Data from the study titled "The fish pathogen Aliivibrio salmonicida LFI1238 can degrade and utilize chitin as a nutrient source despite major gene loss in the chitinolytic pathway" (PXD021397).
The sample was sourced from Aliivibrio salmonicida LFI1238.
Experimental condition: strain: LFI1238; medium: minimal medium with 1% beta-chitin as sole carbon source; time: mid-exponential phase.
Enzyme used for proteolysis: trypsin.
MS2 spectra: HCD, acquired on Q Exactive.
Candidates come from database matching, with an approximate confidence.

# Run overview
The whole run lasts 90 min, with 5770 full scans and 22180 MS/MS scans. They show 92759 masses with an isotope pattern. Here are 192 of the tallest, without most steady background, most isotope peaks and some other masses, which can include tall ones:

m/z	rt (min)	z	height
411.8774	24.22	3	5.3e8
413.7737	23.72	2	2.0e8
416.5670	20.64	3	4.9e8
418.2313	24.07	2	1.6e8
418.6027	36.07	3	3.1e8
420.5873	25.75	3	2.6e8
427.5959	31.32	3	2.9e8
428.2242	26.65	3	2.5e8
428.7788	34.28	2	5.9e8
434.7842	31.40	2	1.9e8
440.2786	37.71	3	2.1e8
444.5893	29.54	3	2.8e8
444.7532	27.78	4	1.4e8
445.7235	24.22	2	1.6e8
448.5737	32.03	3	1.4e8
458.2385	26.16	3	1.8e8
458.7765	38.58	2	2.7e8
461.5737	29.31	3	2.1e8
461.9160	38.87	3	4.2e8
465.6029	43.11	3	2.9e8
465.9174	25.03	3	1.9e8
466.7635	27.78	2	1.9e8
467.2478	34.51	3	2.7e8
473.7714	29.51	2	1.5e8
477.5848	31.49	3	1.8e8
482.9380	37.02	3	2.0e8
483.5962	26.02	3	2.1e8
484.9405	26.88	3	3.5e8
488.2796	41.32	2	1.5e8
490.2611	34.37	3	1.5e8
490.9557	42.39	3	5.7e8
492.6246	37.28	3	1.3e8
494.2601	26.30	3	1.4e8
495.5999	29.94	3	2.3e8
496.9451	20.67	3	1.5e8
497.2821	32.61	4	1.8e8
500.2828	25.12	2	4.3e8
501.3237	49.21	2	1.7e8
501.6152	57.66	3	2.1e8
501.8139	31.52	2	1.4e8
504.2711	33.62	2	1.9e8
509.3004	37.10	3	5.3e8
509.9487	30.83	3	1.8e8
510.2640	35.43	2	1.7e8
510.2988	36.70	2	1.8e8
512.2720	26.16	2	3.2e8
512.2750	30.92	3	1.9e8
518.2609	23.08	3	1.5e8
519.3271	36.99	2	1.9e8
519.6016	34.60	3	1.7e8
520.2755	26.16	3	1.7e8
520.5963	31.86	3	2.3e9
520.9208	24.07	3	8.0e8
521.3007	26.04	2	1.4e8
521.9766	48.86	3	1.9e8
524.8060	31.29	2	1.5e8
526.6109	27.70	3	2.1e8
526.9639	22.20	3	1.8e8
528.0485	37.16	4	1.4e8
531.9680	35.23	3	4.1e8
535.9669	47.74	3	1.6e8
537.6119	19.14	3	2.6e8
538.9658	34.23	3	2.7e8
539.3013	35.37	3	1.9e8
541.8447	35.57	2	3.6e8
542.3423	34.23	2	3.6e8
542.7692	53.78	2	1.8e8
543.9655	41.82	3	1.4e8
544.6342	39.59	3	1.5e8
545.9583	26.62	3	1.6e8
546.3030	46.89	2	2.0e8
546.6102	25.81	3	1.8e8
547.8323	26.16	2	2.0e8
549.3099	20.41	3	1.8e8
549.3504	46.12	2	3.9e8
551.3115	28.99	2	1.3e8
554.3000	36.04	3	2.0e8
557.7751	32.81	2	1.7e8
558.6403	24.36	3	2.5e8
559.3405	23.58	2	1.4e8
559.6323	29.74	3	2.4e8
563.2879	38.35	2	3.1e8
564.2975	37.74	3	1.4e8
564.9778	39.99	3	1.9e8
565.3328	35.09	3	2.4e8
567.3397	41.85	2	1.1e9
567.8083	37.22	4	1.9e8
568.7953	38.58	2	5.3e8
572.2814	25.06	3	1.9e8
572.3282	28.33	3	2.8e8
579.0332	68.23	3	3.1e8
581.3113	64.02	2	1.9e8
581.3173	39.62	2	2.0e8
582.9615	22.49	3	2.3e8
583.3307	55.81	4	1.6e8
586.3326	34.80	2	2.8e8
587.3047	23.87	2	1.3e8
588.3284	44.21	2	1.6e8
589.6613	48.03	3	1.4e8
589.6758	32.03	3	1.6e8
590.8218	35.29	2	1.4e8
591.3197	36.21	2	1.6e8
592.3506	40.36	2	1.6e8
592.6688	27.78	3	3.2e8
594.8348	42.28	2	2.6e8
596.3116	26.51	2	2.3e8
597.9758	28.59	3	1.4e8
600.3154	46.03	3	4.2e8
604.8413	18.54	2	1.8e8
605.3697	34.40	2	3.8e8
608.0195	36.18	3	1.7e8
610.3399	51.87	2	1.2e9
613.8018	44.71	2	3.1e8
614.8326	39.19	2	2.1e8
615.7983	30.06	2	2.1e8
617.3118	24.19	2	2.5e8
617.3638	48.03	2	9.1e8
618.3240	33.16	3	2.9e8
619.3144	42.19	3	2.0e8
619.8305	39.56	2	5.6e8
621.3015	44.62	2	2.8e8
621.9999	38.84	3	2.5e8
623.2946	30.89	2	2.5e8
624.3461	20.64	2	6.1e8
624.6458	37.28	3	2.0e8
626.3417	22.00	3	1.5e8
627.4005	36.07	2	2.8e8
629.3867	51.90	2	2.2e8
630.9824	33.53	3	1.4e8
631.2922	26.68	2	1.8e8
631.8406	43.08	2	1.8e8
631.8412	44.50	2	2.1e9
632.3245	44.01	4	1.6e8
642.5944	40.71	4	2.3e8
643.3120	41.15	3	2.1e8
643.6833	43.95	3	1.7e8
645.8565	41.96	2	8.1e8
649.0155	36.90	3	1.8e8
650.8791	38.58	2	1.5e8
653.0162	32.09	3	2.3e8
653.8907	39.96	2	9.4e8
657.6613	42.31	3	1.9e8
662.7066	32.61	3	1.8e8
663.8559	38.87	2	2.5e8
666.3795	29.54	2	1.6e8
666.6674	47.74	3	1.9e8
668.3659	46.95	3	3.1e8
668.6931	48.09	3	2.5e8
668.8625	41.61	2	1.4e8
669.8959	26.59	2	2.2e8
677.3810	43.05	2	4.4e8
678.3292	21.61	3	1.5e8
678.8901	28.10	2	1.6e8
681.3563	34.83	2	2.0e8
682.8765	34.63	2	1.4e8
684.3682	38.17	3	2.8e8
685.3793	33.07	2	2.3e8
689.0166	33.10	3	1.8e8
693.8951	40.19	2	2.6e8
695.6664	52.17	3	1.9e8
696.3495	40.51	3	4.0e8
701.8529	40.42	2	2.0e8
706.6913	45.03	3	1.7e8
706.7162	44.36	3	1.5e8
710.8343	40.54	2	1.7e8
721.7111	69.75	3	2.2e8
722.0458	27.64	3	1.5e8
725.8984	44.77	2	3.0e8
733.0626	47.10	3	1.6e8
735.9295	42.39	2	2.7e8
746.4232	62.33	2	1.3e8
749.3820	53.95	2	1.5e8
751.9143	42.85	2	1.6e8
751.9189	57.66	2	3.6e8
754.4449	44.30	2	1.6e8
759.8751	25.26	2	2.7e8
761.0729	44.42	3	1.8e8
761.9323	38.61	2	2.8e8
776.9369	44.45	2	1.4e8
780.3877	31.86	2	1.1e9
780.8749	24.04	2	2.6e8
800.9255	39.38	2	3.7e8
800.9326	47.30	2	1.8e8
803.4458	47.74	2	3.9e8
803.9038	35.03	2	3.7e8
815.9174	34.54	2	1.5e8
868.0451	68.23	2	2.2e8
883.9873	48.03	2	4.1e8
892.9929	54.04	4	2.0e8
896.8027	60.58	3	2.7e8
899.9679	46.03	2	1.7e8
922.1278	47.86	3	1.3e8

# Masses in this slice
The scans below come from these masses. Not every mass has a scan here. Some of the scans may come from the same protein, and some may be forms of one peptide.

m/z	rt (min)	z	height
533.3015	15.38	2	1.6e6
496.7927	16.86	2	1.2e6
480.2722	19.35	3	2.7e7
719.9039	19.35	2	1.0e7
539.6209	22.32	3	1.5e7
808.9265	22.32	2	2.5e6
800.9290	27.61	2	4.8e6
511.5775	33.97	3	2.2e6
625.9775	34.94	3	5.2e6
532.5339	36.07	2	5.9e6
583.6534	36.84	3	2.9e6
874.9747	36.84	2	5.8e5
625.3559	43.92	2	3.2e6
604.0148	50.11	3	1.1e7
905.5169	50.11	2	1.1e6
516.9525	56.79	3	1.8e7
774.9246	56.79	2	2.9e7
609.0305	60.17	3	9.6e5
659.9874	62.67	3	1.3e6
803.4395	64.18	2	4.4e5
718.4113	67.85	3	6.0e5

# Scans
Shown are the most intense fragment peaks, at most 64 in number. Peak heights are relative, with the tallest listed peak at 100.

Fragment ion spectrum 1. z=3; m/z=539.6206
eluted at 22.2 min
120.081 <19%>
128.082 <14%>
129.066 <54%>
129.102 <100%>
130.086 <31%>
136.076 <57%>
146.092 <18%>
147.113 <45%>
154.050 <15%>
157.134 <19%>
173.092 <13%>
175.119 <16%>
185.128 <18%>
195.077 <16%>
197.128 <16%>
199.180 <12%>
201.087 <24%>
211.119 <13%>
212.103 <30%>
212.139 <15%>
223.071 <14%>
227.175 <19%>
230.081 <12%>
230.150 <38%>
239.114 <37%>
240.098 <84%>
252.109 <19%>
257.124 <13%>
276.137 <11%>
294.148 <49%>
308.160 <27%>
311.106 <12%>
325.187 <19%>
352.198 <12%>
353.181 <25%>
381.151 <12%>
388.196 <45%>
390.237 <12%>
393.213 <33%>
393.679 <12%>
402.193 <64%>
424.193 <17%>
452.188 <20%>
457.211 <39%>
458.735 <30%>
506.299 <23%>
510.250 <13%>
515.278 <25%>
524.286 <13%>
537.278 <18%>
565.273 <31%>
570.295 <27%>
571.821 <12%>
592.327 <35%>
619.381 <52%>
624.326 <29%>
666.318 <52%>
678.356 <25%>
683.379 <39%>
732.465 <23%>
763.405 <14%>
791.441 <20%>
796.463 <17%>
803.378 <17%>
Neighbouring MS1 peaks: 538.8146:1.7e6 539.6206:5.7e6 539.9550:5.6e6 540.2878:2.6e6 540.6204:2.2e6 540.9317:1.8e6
Annotation:
147.113 y1 +K
294.148 y2 +M(+15.99)
457.211 y3 +Y
683.379 y5 +IL
796.463 y6 +I
624.326 y10^2
257.124 b2 +QQ
524.286 b9^2
129.102 y1-18
130.086 y1-17
230.150 y2-64
276.137 y2-18
393.213 y3-64
506.299 y4-64
619.381 y5-64
732.465 y6-64
592.327 y10-64^2
239.114 b2-18
240.098 b2-17
352.198 b3-18
353.181 b3-17
666.318 b6-18
803.378 b7-18
402.193 b7-18^2
458.735 b8-18^2
515.278 b9-18^2
571.821 b10-18^2
157.134 internal-IA-28
173.092 internal-AE-28
185.128 internal-IA
199.180 internal-II-28
201.087 internal-AE
227.175 internal-II
252.109 internal-NH
311.106 internal-YM(+15.99)
381.151 internal-ENH
390.237 internal-ILY
424.193 internal-LYM(+15.99)
452.188 internal-AENH
537.278 internal-ILYM(+15.99)
136.076 imm Y
Candidate peptides:
1) QQIAENHIILYM(+15.99)K - 99%
Source protein: Glutaredoxin (VSAL_I1859, B6ENQ0)

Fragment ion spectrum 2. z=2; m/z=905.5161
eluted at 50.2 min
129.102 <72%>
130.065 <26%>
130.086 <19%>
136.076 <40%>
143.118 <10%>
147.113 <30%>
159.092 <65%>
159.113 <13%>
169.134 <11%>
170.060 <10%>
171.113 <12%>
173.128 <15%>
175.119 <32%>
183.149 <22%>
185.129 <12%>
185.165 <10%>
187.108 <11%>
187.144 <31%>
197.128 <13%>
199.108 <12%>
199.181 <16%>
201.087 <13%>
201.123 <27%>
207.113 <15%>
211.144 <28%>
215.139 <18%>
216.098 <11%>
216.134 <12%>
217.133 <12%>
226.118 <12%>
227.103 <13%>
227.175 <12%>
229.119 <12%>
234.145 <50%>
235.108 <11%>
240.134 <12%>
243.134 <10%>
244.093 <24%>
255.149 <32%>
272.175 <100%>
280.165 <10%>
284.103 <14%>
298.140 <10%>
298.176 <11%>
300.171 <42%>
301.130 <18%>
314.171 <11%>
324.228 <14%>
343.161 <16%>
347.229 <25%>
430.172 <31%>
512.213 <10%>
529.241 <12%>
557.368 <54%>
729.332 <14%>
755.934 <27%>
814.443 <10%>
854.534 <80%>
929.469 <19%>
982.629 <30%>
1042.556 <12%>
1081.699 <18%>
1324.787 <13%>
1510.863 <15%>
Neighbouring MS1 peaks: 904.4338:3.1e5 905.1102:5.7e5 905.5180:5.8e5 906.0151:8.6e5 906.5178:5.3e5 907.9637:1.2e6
Annotation:
147.113 y1 +K
234.145 y2 +S
347.229 y3 +L
557.368 y5 +PL
854.534 y8 +PSL
982.629 y9 +K
1081.699 y10 +V
1324.787 y12 +NE
1510.863 y13 +W
755.934 y13^2
300.171 b2 +WI
729.332 b5 +WNE
129.102 y1-18
130.086 y1-17
216.134 y2-18
272.175 a2
173.128 internal-SL-28
183.149 internal-LP-28
199.181 internal-LL-28
201.123 internal-SL
211.144 internal-LP
216.098 internal-NE-28
227.175 internal-LL
229.119 internal-EV
244.093 internal-NE
280.165 internal-PSL-18
298.176 internal-PSL
301.130 internal-WN
324.228 internal-LPL
343.161 internal-NEV
430.172 internal-WNE
529.241 internal-WNEV
159.092 imm W
Candidate peptides:
1) WIWNEVKPSLPLLSK - 99%
Source protein: 6-carboxy-5,6,7,8-tetrahydropterin synthase (VSAL_I1330, B6EKD1)

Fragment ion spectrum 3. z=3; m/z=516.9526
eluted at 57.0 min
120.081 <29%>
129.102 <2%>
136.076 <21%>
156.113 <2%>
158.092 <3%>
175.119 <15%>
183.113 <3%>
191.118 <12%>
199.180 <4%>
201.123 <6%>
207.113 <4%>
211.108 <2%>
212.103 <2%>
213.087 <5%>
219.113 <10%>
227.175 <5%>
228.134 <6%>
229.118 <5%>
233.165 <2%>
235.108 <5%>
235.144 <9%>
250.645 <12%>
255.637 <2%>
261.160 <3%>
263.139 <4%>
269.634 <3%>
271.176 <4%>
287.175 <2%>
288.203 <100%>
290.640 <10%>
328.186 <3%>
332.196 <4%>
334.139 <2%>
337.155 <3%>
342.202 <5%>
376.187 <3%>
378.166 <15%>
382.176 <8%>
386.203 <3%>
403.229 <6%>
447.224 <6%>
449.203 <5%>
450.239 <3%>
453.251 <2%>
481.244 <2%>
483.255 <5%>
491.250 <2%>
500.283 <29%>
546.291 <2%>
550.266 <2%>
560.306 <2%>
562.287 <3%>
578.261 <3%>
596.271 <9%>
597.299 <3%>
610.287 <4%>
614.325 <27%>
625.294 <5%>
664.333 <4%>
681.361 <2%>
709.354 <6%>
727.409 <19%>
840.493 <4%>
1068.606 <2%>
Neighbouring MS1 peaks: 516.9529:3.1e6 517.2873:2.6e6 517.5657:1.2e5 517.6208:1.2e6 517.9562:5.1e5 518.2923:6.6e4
Annotation:
175.119 y1 +R
288.203 y2 +I
403.229 y3 +D
500.283 y4 +P
250.645 y4^2
614.325 y5 +N
727.409 y6 +L
840.493 y7 +L
1068.606 y9 +DI
219.113 b2 +FA
382.176 b3 +Y
481.244 b4 +V
596.271 b5 +D
709.354 b6 +I
158.092 y1-17
271.176 y2-17
386.203 y3-17
483.255 y4-17
597.299 y5-17
578.261 b5-18
191.118 a2
453.251 a4
681.361 a6
199.180 internal-IL-28
201.123 internal-DI-28
207.113 internal-AY-28
212.103 internal-NP
213.087 internal-PD
227.175 internal-IL
228.134 internal-LN
229.118 internal-DI
235.108 internal-AY
235.144 internal-YV-28
263.139 internal-YV
328.186 internal-VDI
342.202 internal-DIL
378.166 internal-YVD
449.203 internal-AYVD
491.250 internal-YVDI
120.081 imm F
136.076 imm Y
Candidate peptides:
1) FAYVDILLNPDIR - 99%
Source protein: Glutaredoxin (VSAL_I1859, B6ENQ0)

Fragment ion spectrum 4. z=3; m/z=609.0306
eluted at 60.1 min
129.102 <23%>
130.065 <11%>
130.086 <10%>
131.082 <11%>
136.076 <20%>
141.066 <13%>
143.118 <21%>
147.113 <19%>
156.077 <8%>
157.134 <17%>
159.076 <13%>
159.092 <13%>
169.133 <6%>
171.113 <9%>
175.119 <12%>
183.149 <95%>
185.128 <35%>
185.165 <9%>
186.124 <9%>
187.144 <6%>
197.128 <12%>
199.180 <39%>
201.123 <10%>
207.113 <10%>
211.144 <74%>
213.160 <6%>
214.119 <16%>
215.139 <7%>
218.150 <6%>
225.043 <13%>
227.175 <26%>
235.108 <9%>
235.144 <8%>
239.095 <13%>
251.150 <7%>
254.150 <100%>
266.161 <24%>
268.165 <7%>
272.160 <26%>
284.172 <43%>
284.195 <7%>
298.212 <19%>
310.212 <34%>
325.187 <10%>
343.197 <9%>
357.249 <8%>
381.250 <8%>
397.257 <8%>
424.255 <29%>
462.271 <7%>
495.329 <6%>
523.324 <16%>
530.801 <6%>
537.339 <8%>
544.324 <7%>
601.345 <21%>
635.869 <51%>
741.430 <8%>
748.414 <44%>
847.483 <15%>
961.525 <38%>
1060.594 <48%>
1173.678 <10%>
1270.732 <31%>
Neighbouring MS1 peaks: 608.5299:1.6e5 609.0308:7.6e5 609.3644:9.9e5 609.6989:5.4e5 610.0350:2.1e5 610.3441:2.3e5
Annotation:
147.113 y1 +K
284.172 y2 +H
397.257 y3 +I
544.324 y4 +F
601.345 y5 +G
748.414 y6 +F
847.483 y7 +V
961.525 y8 +N
1060.594 y9 +V
530.801 y9^2
1173.678 y10 +I
1270.732 y11 +P
635.869 y11^2
159.076 b2 +GT
272.160 b3 +L
129.102 y1-18
130.086 y1-17
266.161 y2-18
141.066 b2-18
254.150 b3-18
537.339 b6-18
131.082 a2
143.118 internal-AV-28
157.134 internal-IA-28
169.133 internal-VP-28
171.113 internal-AV
183.149 internal-PI-28
185.128 internal-IA
185.165 internal-IV-28
186.124 internal-VN-28
187.144 internal-TL-28
197.128 internal-VP
199.180 internal-LI-28
211.144 internal-PI
213.160 internal-IV
214.119 internal-VN
215.139 internal-TL
227.175 internal-LI
251.150 internal-IH
268.165 internal-AVP
284.195 internal-IAV
298.212 internal-LIA
310.212 internal-VPI
381.250 internal-IAVP
424.255 internal-PIVN
523.324 internal-PIVNV
Candidate peptides:
1) GTLIAVPIVNVFGFIHK - 98%
Source protein: Succinylglutamate desuccinylase/Aspartoacylase catalytic domain-containing protein (VSAL_I0759, B6EH17)

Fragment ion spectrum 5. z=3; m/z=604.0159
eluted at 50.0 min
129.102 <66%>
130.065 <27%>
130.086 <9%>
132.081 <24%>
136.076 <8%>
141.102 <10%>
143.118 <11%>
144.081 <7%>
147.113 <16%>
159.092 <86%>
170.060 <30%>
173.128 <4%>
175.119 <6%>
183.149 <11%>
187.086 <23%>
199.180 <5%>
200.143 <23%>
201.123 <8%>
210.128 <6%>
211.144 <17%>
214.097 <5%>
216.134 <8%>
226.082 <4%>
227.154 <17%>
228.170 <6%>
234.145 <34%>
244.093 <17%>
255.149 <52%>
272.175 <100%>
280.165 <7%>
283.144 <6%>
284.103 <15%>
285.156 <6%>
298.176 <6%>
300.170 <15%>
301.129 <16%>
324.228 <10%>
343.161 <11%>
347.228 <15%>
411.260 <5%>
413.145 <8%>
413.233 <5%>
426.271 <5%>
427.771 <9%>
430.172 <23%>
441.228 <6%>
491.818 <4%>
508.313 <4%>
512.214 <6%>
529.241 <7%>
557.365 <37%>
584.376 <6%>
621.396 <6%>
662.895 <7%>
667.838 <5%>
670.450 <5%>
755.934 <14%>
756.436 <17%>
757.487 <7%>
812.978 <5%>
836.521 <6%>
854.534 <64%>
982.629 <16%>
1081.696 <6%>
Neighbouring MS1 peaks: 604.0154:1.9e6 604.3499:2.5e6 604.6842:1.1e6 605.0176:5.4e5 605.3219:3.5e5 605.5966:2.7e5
The same neutral mass as scan 2, at another charge and at about the same time. The peaks in common include scan 2's y1, y2, y3, y5, y8, y9, y10 and y13^2.
Annotation:
147.113 y1 +K
234.145 y2 +S
347.228 y3 +L
557.365 y5 +PL
670.450 y6 +L
757.487 y7 +S
854.534 y8 +P
427.771 y8^2
982.629 y9 +K
491.818 y9^2
1081.696 y10 +V
662.895 y12^2 +NE
755.934 y13^2 +W
300.170 b2 +WI
129.102 y1-18
130.086 y1-17
216.134 y2-18
836.521 y8-18
272.175 a2
173.128 internal-SL-28
183.149 internal-LP-28
201.123 internal-SL
211.144 internal-LP
226.082 internal-NE-18
228.170 internal-VK
244.093 internal-NE
280.165 internal-PSL-18
298.176 internal-PSL
301.129 internal-WN
324.228 internal-LPL
343.161 internal-NEV
411.260 internal-SLPL
426.271 internal-KPSL
430.172 internal-WNE
508.313 internal-PSLPL
529.241 internal-WNEV
621.396 internal-PSLPLL
159.092 imm W
756.436 y13^2 13C
Candidate peptides:
1) WIWNEVKPSLPLLSK - 99%
Source protein: 6-carboxy-5,6,7,8-tetrahydropterin synthase (VSAL_I1330, B6EKD1)

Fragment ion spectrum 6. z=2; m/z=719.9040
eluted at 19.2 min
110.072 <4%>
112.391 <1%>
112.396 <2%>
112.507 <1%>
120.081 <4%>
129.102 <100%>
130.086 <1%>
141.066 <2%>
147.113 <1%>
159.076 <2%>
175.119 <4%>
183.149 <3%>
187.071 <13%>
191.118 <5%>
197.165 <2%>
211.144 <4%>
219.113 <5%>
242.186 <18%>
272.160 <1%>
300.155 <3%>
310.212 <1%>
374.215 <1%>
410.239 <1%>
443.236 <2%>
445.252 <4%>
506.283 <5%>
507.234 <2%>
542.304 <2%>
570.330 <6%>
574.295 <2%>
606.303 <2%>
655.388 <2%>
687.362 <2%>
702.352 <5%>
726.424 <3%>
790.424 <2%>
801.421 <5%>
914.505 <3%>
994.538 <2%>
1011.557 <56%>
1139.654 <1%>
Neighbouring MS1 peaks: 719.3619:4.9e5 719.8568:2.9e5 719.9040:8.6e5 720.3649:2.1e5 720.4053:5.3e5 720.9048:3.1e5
Annotation:
175.119 y1 +R
374.215 y3 +AQ
445.252 y4 +A
574.295 y5 +E
702.352 y6 +Q
801.421 y7 +V
914.505 y8 +L
1011.557 y9 +P
506.283 y9^2
1139.654 y10 +K
570.330 y10^2
187.071 b2 +GE
300.155 b3 +L
410.239 b4-18
159.076 a2
272.160 a3
310.212 internal-PLV
Candidate peptides:
1) GELKPLVQEAAQR - 99%
Source protein: Glutaredoxin (VSAL_I1859, B6ENQ0)

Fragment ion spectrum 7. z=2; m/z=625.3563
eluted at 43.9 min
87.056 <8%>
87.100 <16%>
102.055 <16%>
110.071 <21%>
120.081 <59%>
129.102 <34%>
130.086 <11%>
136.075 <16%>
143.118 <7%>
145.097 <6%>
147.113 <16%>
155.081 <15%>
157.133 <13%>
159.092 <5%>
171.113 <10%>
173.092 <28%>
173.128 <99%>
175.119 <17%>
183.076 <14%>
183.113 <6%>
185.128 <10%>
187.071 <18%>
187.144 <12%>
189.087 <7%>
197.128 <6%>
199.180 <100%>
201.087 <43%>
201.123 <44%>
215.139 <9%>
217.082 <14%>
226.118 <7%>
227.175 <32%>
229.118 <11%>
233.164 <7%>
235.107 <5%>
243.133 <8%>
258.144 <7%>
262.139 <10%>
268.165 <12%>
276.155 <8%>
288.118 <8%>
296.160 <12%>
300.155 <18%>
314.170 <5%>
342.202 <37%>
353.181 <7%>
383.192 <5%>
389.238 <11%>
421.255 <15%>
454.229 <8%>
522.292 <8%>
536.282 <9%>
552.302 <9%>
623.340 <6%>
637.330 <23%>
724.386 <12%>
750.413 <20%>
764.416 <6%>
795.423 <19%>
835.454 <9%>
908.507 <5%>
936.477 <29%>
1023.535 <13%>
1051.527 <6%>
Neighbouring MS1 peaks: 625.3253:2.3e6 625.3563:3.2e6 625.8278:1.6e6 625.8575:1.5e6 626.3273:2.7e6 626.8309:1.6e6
Annotation:
147.113 y1 +K
276.155 y2 +E
389.238 y3 +L
552.302 y4 +Y
623.340 y5 +A
724.386 y6 +T
795.423 y7 +A
908.507 y8 +I
1023.535 y9 +D
227.175 b2 +LL
342.202 b3 +D
129.102 y1-18
130.086 y1-17
258.144 y2-18
199.180 a2
300.155 internal-DIA
102.055 imm E
136.075 imm Y
Candidate peptides:
1) LLDIATAYLEK - 99%
Source protein: Methionine synthase (metH, B6ELR4)
Probably mixed in: EAIGELTDVFR/2 at m/z 625.33, with y1 175.119, b2 201.087, b3 314.170, y3 421.255, y4 536.282, y5 637.330, y6 750.413, y8 936.477

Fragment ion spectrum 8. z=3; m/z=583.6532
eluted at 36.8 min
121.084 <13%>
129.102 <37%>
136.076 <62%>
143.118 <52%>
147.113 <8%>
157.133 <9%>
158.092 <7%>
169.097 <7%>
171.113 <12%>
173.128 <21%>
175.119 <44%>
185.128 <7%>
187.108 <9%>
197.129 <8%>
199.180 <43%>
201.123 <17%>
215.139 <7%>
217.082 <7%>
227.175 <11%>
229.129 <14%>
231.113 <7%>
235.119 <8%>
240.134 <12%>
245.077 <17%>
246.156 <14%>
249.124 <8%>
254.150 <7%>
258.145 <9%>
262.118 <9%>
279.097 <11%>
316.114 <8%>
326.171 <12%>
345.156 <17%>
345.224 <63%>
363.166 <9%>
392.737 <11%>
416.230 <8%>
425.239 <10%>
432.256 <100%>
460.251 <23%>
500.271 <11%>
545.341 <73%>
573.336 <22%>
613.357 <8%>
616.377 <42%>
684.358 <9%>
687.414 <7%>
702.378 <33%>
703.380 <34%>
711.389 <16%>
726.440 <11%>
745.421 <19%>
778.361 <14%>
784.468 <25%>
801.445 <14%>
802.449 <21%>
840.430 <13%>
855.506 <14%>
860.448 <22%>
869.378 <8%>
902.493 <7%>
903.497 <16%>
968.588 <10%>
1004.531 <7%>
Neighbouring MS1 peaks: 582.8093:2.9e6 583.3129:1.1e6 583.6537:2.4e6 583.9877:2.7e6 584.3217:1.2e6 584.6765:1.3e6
Annotation:
175.119 y1 +R
246.156 y2 +A
345.224 y3 +V
432.256 y4 +S
545.341 y5 +L
616.377 y6 +A
745.421 y7 +E
860.448 y8 +D
227.175 b2 +LI
613.357 b5 +KEE
726.440 b6 +L
1004.531 b8 +YD
158.092 y1-17
229.129 y2-17
199.180 a2
143.118 internal-VA-28
157.133 internal-AL-28
169.097 internal-SV-18
171.113 internal-VA
173.128 internal-LS-28
185.128 internal-AL
187.108 internal-SV
201.123 internal-LS
217.082 internal-DE-28
240.134 internal-KE-18
245.077 internal-DE
258.145 internal-KE
279.097 internal-YD
316.114 internal-DEA
500.271 internal-IKEE
136.076 imm Y
Candidate peptides:
1) LIKEELYDEALSVAR - 99%
Source protein: Methionine synthase (metH, B6ELR4)

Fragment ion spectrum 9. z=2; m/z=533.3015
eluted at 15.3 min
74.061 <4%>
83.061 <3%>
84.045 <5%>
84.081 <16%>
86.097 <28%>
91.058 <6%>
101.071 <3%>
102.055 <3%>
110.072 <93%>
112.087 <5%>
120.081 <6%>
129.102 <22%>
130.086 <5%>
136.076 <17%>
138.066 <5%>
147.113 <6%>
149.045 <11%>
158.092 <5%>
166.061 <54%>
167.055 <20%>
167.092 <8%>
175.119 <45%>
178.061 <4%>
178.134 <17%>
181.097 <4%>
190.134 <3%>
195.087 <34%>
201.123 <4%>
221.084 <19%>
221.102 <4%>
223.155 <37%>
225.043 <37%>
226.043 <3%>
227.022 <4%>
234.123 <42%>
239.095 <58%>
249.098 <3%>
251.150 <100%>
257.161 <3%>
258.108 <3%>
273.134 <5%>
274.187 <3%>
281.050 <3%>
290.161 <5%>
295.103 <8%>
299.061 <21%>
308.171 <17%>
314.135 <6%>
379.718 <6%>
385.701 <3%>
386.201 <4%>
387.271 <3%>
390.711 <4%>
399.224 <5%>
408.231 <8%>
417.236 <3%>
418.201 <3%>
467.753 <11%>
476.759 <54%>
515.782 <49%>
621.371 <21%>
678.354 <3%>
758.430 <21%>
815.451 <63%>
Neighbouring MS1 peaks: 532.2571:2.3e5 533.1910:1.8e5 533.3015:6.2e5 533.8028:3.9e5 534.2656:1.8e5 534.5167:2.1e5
Annotation:
175.119 y1 +R
274.187 y2 +V
387.271 y3 +L
621.371 y5 +SF
758.430 y6 +H
379.718 y6^2
815.451 y7 +G
408.231 y7^2
476.759 y8^2 +H
251.150 b2 +LH
308.171 b3 +G
158.092 y1-17
257.161 y2-17
399.224 y7-18^2
467.753 y8-18^2
290.161 b3-18
223.155 a2
167.092 internal-HG-28
195.087 internal-HG
86.097 imm L/I
110.072 imm H
112.087 imm R-17
120.081 imm F
Candidate peptides:
1) LHGHSFLVR - 99%
Source protein: 6-carboxy-5,6,7,8-tetrahydropterin synthase (VSAL_I1330, B6EKD1)

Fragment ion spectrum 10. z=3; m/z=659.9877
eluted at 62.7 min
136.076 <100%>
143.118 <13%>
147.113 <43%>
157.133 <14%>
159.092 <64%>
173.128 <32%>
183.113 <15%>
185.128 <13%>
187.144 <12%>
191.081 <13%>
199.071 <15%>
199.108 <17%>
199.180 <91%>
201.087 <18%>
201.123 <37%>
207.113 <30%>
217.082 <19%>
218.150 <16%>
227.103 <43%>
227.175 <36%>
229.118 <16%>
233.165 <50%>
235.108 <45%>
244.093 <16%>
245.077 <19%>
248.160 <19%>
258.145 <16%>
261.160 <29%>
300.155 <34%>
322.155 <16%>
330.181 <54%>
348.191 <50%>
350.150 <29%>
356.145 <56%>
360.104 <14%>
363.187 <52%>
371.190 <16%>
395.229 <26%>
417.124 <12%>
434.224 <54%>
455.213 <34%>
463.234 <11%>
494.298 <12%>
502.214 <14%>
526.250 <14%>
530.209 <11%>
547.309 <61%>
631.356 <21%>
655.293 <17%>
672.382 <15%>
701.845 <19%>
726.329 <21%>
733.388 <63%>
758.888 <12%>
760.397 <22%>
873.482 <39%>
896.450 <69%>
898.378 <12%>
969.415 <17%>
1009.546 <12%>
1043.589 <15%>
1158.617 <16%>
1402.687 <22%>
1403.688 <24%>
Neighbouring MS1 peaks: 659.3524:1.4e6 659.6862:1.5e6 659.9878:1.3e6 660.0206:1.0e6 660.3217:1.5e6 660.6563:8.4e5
Annotation:
147.113 y1 +K
363.187 y3 +SE
434.224 y4 +A
547.309 y5 +L
733.388 y6 +W
896.450 y7 +Y
244.093 b3 +GGE
898.378 b9
969.415 b10 +A
258.145 y2-18
300.155 internal-EVA
348.191 internal-AIY
356.145 internal-EPE
371.190 internal-VAEA
455.213 internal-PEEV
463.234 internal-IYW
526.250 internal-PEEVA
655.293 internal-PEEVAE
136.076 imm Y
159.092 imm W
Candidate peptides:
1) GGEPEEVAEAIYWLASEK - 99%
Source protein: 3-oxoacyl-[acyl-carrier-protein] reductase FabG (VSAL_I1482, B6EL67)

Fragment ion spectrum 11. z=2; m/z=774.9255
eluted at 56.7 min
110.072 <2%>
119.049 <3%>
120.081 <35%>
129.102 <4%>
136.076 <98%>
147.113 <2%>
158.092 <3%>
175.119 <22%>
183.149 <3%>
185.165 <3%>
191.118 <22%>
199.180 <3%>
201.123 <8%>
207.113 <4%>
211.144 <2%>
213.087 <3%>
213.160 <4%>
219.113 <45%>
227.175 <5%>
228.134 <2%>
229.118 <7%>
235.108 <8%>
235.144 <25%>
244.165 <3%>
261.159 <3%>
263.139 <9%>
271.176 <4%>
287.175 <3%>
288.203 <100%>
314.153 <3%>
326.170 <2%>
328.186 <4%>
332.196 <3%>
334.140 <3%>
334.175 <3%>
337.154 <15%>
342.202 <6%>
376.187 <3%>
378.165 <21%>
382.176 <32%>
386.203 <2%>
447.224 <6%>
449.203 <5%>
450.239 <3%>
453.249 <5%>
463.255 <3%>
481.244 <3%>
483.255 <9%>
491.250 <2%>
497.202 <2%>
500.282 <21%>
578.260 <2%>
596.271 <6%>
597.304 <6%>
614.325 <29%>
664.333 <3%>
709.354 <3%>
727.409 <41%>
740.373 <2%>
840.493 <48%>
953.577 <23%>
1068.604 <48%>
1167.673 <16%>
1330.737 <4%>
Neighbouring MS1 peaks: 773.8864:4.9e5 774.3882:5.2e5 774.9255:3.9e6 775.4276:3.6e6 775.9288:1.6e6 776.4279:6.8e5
The same neutral mass as scan 3, at another charge and at about the same time. Recurring here: that scan's b6, y1, y2, y4, y5, y6, y7 and y9.
Annotation:
175.119 y1 +R
288.203 y2 +I
500.282 y4 +PD
614.325 y5 +N
727.409 y6 +L
840.493 y7 +L
953.577 y8 +I
1068.604 y9 +D
1167.673 y10 +V
1330.737 y11 +Y
219.113 b2 +FA
382.176 b3 +Y
481.244 b4 +V
596.271 b5 +D
709.354 b6 +I
158.092 y1-17
271.176 y2-17
386.203 y3-17
483.255 y4-17
597.304 y5-17
578.260 b5-18
191.118 a2
453.249 a4
199.180 internal-IL-28
201.123 internal-DI-28
207.113 internal-AY-28
213.087 internal-PD
227.175 internal-IL
228.134 internal-LN
229.118 internal-DI
235.108 internal-AY
235.144 internal-YV-28
263.139 internal-YV
326.170 internal-PDI
328.186 internal-VDI
334.175 internal-AYV
342.202 internal-DIL
378.165 internal-YVD
449.203 internal-AYVD
491.250 internal-YVDI
120.081 imm F
136.076 imm Y
Candidate peptides:
1) FAYVDILLNPDIR - 99%
Source protein: Glutaredoxin (VSAL_I1859, B6ENQ0)

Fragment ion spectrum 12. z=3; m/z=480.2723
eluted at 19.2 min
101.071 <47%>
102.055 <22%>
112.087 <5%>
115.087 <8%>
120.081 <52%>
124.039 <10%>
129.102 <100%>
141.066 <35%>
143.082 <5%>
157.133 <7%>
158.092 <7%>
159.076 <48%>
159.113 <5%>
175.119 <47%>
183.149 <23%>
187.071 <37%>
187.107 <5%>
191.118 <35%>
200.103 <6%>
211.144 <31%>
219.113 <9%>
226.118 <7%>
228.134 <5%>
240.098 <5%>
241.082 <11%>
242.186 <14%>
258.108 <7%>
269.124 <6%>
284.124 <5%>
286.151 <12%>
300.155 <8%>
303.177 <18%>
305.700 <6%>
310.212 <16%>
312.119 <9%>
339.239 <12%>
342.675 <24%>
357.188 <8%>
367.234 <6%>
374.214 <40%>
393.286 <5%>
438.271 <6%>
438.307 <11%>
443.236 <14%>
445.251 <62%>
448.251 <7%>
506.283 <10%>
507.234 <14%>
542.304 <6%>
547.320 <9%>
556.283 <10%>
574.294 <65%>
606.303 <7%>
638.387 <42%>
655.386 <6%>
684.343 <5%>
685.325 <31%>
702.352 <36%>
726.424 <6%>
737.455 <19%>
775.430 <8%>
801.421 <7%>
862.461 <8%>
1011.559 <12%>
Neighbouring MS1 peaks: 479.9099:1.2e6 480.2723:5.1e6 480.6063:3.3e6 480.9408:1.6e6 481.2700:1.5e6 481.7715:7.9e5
The same neutral mass as scan 6, at another charge and at about the same time. The peaks in common include scan 6's y1, y3, y4, y5, y6, y7, y9 and y9^2.
Annotation:
175.119 y1 +R
303.177 y2 +Q
374.214 y3 +A
445.251 y4 +A
574.294 y5 +E
702.352 y6 +Q
801.421 y7 +V
1011.559 y9 +PL
506.283 y9^2
187.071 b2 +GE
300.155 b3 +L
638.387 b6 +KPL
737.455 b7 +V
158.092 y1-17
286.151 y2-17
357.188 y3-17
556.283 y5-18
684.343 y6-18
685.325 y6-17
342.675 y6-18^2
159.076 a2
115.087 internal-AA-28
143.082 internal-AA
183.149 internal-PL-28
200.103 internal-AQ
211.144 internal-PL
228.134 internal-VQ
240.098 internal-QE-18
242.186 internal-LK
258.108 internal-QE
310.212 internal-PLV
339.239 internal-LKP
438.271 internal-PLVQ
438.307 internal-KPLV
101.071 imm Q
102.055 imm E
112.087 imm R-17
Candidate peptides:
1) GELKPLVQEAAQR - 99%
Source protein: Glutaredoxin (VSAL_I1859, B6ENQ0)

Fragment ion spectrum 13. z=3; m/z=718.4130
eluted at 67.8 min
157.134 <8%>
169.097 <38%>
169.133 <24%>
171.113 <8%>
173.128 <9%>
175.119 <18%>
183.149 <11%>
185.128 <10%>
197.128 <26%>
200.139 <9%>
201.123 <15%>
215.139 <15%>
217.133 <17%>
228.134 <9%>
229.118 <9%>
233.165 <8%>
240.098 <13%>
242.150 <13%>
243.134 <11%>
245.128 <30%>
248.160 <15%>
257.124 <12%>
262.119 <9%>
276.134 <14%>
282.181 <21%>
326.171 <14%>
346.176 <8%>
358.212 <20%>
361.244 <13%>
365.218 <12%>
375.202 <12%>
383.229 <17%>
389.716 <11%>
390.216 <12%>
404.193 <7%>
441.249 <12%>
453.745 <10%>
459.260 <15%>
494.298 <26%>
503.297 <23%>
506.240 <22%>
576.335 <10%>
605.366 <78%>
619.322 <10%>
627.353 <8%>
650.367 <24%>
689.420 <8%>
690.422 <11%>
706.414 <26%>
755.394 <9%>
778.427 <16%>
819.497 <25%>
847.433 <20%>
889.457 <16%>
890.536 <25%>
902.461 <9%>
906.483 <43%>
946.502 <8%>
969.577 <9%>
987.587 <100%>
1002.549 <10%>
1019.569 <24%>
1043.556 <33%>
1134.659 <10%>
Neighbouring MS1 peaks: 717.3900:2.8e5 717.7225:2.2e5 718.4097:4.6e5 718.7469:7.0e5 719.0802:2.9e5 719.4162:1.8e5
Annotation:
248.160 y2 +TK
361.244 y3 +L
605.366 y5 +PF
706.414 y6 +T
819.497 y7 +L
890.536 y8 +A
987.587 y9 +P
494.298 y9^2
1134.659 y10 +F
390.216 b3 +KFN
503.297 b4 +L
650.367 b5 +F
778.427 b6 +Q
389.716 b6^2
906.483 b7 +Q
453.745 b7^2
1019.569 b8 +L
969.577 y9-18
889.457 b7-17
1002.549 b8-17
157.134 internal-AL-28
169.097 internal-PA
185.128 internal-AL
197.128 internal-LT-18
200.139 internal-NL-28
215.139 internal-LT
217.133 internal-FP-28
228.134 internal-NL
242.150 internal-QL
245.128 internal-FP
257.124 internal-QQ
262.119 internal-FN
276.134 internal-FQ
282.181 internal-PAL
346.176 internal-TPF
358.212 internal-LFP
375.202 internal-FNL
383.229 internal-PALT
404.193 internal-FQQ
459.260 internal-LTPF
627.353 internal-PALTPF
Candidate peptides:
1) KFNLFQQLFPALTPFLTK - 99%
Source protein: Poly(A) polymerase I (pcnB, B6ELD9)

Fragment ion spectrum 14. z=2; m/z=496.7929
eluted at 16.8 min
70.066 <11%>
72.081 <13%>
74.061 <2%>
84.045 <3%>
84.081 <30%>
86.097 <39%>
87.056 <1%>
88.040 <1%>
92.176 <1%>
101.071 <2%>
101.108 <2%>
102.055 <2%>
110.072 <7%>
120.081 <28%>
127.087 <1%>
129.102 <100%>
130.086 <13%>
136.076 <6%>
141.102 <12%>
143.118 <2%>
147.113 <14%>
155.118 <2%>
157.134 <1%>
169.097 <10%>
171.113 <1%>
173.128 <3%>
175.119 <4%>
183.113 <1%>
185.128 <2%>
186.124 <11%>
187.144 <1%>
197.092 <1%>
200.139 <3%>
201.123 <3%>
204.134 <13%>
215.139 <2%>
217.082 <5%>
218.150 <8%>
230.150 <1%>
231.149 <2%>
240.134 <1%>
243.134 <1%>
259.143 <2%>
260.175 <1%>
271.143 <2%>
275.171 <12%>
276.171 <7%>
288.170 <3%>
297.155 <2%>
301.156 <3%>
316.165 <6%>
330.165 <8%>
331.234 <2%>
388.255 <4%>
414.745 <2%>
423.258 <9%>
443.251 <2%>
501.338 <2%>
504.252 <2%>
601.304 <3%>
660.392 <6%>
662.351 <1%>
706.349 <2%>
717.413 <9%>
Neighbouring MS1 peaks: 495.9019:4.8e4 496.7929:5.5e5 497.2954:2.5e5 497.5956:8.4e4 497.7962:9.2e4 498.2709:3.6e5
Annotation: none
Candidate peptides: none found

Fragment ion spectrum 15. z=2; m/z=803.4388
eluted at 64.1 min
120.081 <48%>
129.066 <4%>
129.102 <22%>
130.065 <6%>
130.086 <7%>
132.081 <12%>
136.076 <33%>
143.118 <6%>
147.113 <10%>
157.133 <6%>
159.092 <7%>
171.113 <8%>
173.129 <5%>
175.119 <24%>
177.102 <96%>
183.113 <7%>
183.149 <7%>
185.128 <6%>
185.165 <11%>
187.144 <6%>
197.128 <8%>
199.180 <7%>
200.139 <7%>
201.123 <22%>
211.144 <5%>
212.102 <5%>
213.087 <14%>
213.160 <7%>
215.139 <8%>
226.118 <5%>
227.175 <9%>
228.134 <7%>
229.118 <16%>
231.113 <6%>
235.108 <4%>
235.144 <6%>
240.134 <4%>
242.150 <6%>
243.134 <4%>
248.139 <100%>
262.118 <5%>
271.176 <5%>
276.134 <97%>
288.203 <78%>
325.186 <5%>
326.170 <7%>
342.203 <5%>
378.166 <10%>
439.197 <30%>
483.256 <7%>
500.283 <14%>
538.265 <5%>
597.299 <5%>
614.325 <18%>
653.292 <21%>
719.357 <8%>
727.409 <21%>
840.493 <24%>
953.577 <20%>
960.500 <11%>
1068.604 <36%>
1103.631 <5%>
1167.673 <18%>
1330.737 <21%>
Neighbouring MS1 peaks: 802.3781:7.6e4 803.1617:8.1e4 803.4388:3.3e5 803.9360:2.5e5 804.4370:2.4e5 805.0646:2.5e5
Against scan 11, the neutral mass is about 57.03 Da heavier. The peaks in common include scan 11's y4, y5, y6, y7, y8, y9, y10 and y11. Shifted by that mass: scan 11's b2 to 276.134, b3 to 439.197, b4 to 538.265, b5 to 653.292.
Annotation:
175.119 y1 +R
288.203 y2 +I
500.283 y4 +PD
614.325 y5 +N
727.409 y6 +L
840.493 y7 +L
953.577 y8 +I
1068.604 y9 +D
1167.673 y10 +V
1330.737 y11 +Y
276.134 b2 +(+57.02)-FA
439.197 b3 +Y
538.265 b4 +V
653.292 b5 +D
271.176 y2-17
483.256 y4-17
597.299 y5-17
177.102 a1
248.139 a2
199.180 internal-IL-28
200.139 internal-LN-28
201.123 internal-DI-28
212.102 internal-NP
213.087 internal-PD
227.175 internal-IL
228.134 internal-LN
229.118 internal-DI
235.108 internal-AY
325.186 internal-LNP
326.170 internal-PDI
342.203 internal-DIL
378.166 internal-YVD
120.081 imm F
136.076 imm Y
Candidate peptides:
1) (+57.02)-FAYVDILLNPDIR - 70%
Source protein: Glutaredoxin (VSAL_I1859, B6ENQ0), if the peptide is right

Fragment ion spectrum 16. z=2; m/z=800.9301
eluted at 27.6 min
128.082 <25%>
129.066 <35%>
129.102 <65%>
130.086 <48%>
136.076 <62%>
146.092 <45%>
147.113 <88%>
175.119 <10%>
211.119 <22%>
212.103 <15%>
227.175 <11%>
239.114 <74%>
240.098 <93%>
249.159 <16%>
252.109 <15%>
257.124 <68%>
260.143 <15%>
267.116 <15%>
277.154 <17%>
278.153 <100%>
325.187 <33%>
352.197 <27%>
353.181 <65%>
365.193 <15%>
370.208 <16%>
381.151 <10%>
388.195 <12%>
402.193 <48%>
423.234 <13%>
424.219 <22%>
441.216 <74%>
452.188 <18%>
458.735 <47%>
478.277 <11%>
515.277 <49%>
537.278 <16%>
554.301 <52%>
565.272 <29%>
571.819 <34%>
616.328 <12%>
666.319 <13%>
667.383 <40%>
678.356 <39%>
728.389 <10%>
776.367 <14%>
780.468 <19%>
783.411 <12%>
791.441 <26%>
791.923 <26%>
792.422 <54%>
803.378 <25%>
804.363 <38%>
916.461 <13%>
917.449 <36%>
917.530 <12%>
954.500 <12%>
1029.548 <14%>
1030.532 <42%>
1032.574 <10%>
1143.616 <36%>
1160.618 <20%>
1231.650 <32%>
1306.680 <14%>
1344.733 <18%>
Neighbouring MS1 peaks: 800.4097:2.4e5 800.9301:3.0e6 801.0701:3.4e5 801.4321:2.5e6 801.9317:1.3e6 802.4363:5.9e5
Against scan 1, this peptide measures about 15.99 Da lighter. The peaks in common include scan 1's b2 and y1. Moved by the same mass, divided by the ion's charge: that scan's y2 to 278.153, y3 to 441.216, y5 to 667.383, y6 to 780.468, y10^2 to 616.328.
Annotation:
147.113 y1 +K
278.153 y2 +M
441.216 y3 +Y
554.301 y4 +L
667.383 y5 +I
780.468 y6 +I
917.530 y7 +H
1160.618 y9 +EN
1231.650 y10 +A
616.328 y10^2
1344.733 y11 +I
257.124 b2 +QQ
370.208 b3 +I
129.102 y1-18
130.086 y1-17
260.143 y2-18
537.278 y4-17
728.389 y12-17^2
239.114 b2-18
240.098 b2-17
352.197 b3-18
353.181 b3-17
423.234 b4-18
424.219 b4-17
666.319 b6-18
803.378 b7-18
804.363 b7-17
402.193 b7-18^2
916.461 b8-18
917.449 b8-17
458.735 b8-18^2
1029.548 b9-18
1030.532 b9-17
515.277 b9-18^2
1143.616 b10-17
571.819 b10-18^2
1306.680 b11-17
791.923 p-18^2
792.422 p-17^2
227.175 internal-II
249.159 internal-LY-28
252.109 internal-NH
277.154 internal-LY
365.193 internal-NHI
381.151 internal-ENH
452.188 internal-AENH
478.277 internal-NHII
136.076 imm Y
Candidate peptides:
1) QQIAENHIILYMK - 99%
Source protein: Glutaredoxin (VSAL_I1859, B6ENQ0)

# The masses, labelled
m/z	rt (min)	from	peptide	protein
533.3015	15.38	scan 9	LHGHSFLVR	6-carboxy-5,6,7,8-tetrahydropterin synthase (B6EKD1)
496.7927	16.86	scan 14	no label	-
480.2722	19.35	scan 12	GELKPLVQEAAQR	Glutaredoxin (B6ENQ0)
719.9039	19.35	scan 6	GELKPLVQEAAQR	Glutaredoxin (B6ENQ0)
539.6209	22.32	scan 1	QQIAENHIILYM(+15.99)K	Glutaredoxin (B6ENQ0)
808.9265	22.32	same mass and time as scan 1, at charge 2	QQIAENHIILYM(+15.99)K	Glutaredoxin (B6ENQ0)
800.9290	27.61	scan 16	QQIAENHIILYMK	Glutaredoxin (B6ENQ0)
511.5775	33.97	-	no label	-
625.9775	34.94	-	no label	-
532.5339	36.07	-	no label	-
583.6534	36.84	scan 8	LIKEELYDEALSVAR	metH
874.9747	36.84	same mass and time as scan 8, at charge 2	LIKEELYDEALSVAR	metH
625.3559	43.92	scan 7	LLDIATAYLEK	metH
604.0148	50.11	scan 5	WIWNEVKPSLPLLSK	6-carboxy-5,6,7,8-tetrahydropterin synthase (B6EKD1)
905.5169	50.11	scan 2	WIWNEVKPSLPLLSK	6-carboxy-5,6,7,8-tetrahydropterin synthase (B6EKD1)
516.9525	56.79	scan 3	FAYVDILLNPDIR	Glutaredoxin (B6ENQ0)
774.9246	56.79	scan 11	FAYVDILLNPDIR	Glutaredoxin (B6ENQ0)
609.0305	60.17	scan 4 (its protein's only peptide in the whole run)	GTLIAVPIVNVFGFIHK	Succinylglutamate desuccinylase/Aspartoacylase catalytic domain-containing protein (B6EH17) (rests on one peptide)
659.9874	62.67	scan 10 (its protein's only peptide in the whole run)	GGEPEEVAEAIYWLASEK	3-oxoacyl-[acyl-carrier-protein] reductase FabG (B6EL67) (rests on one peptide)
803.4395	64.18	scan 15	(+57.02)-FAYVDILLNPDIR (uncertain)	Glutaredoxin (B6ENQ0), if the peptide is right
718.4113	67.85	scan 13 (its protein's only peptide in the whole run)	KFNLFQQLFPALTPFLTK	pcnB (rests on one peptide)

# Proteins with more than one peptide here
- Scans 1, 3, 6, 11, 12 and 16: 3 peptides of Glutaredoxin (VSAL_I1859, B6ENQ0). These scans cover residues 9-21, 46-58 and 93-105 of its 111 residues. Scan 15 may belong here too.
- Scans 2, 5 and 9: 2 peptides of 6-carboxy-5,6,7,8-tetrahydropterin synthase (VSAL_I1330, B6EKD1). These scans cover residues 29-37 and 90-104 of its 120 residues.
- Scans 7 and 8: 2 peptides of Methionine synthase (metH, B6ELR4). These scans cover residues 376-390 and 633-643 of its 1226 residues.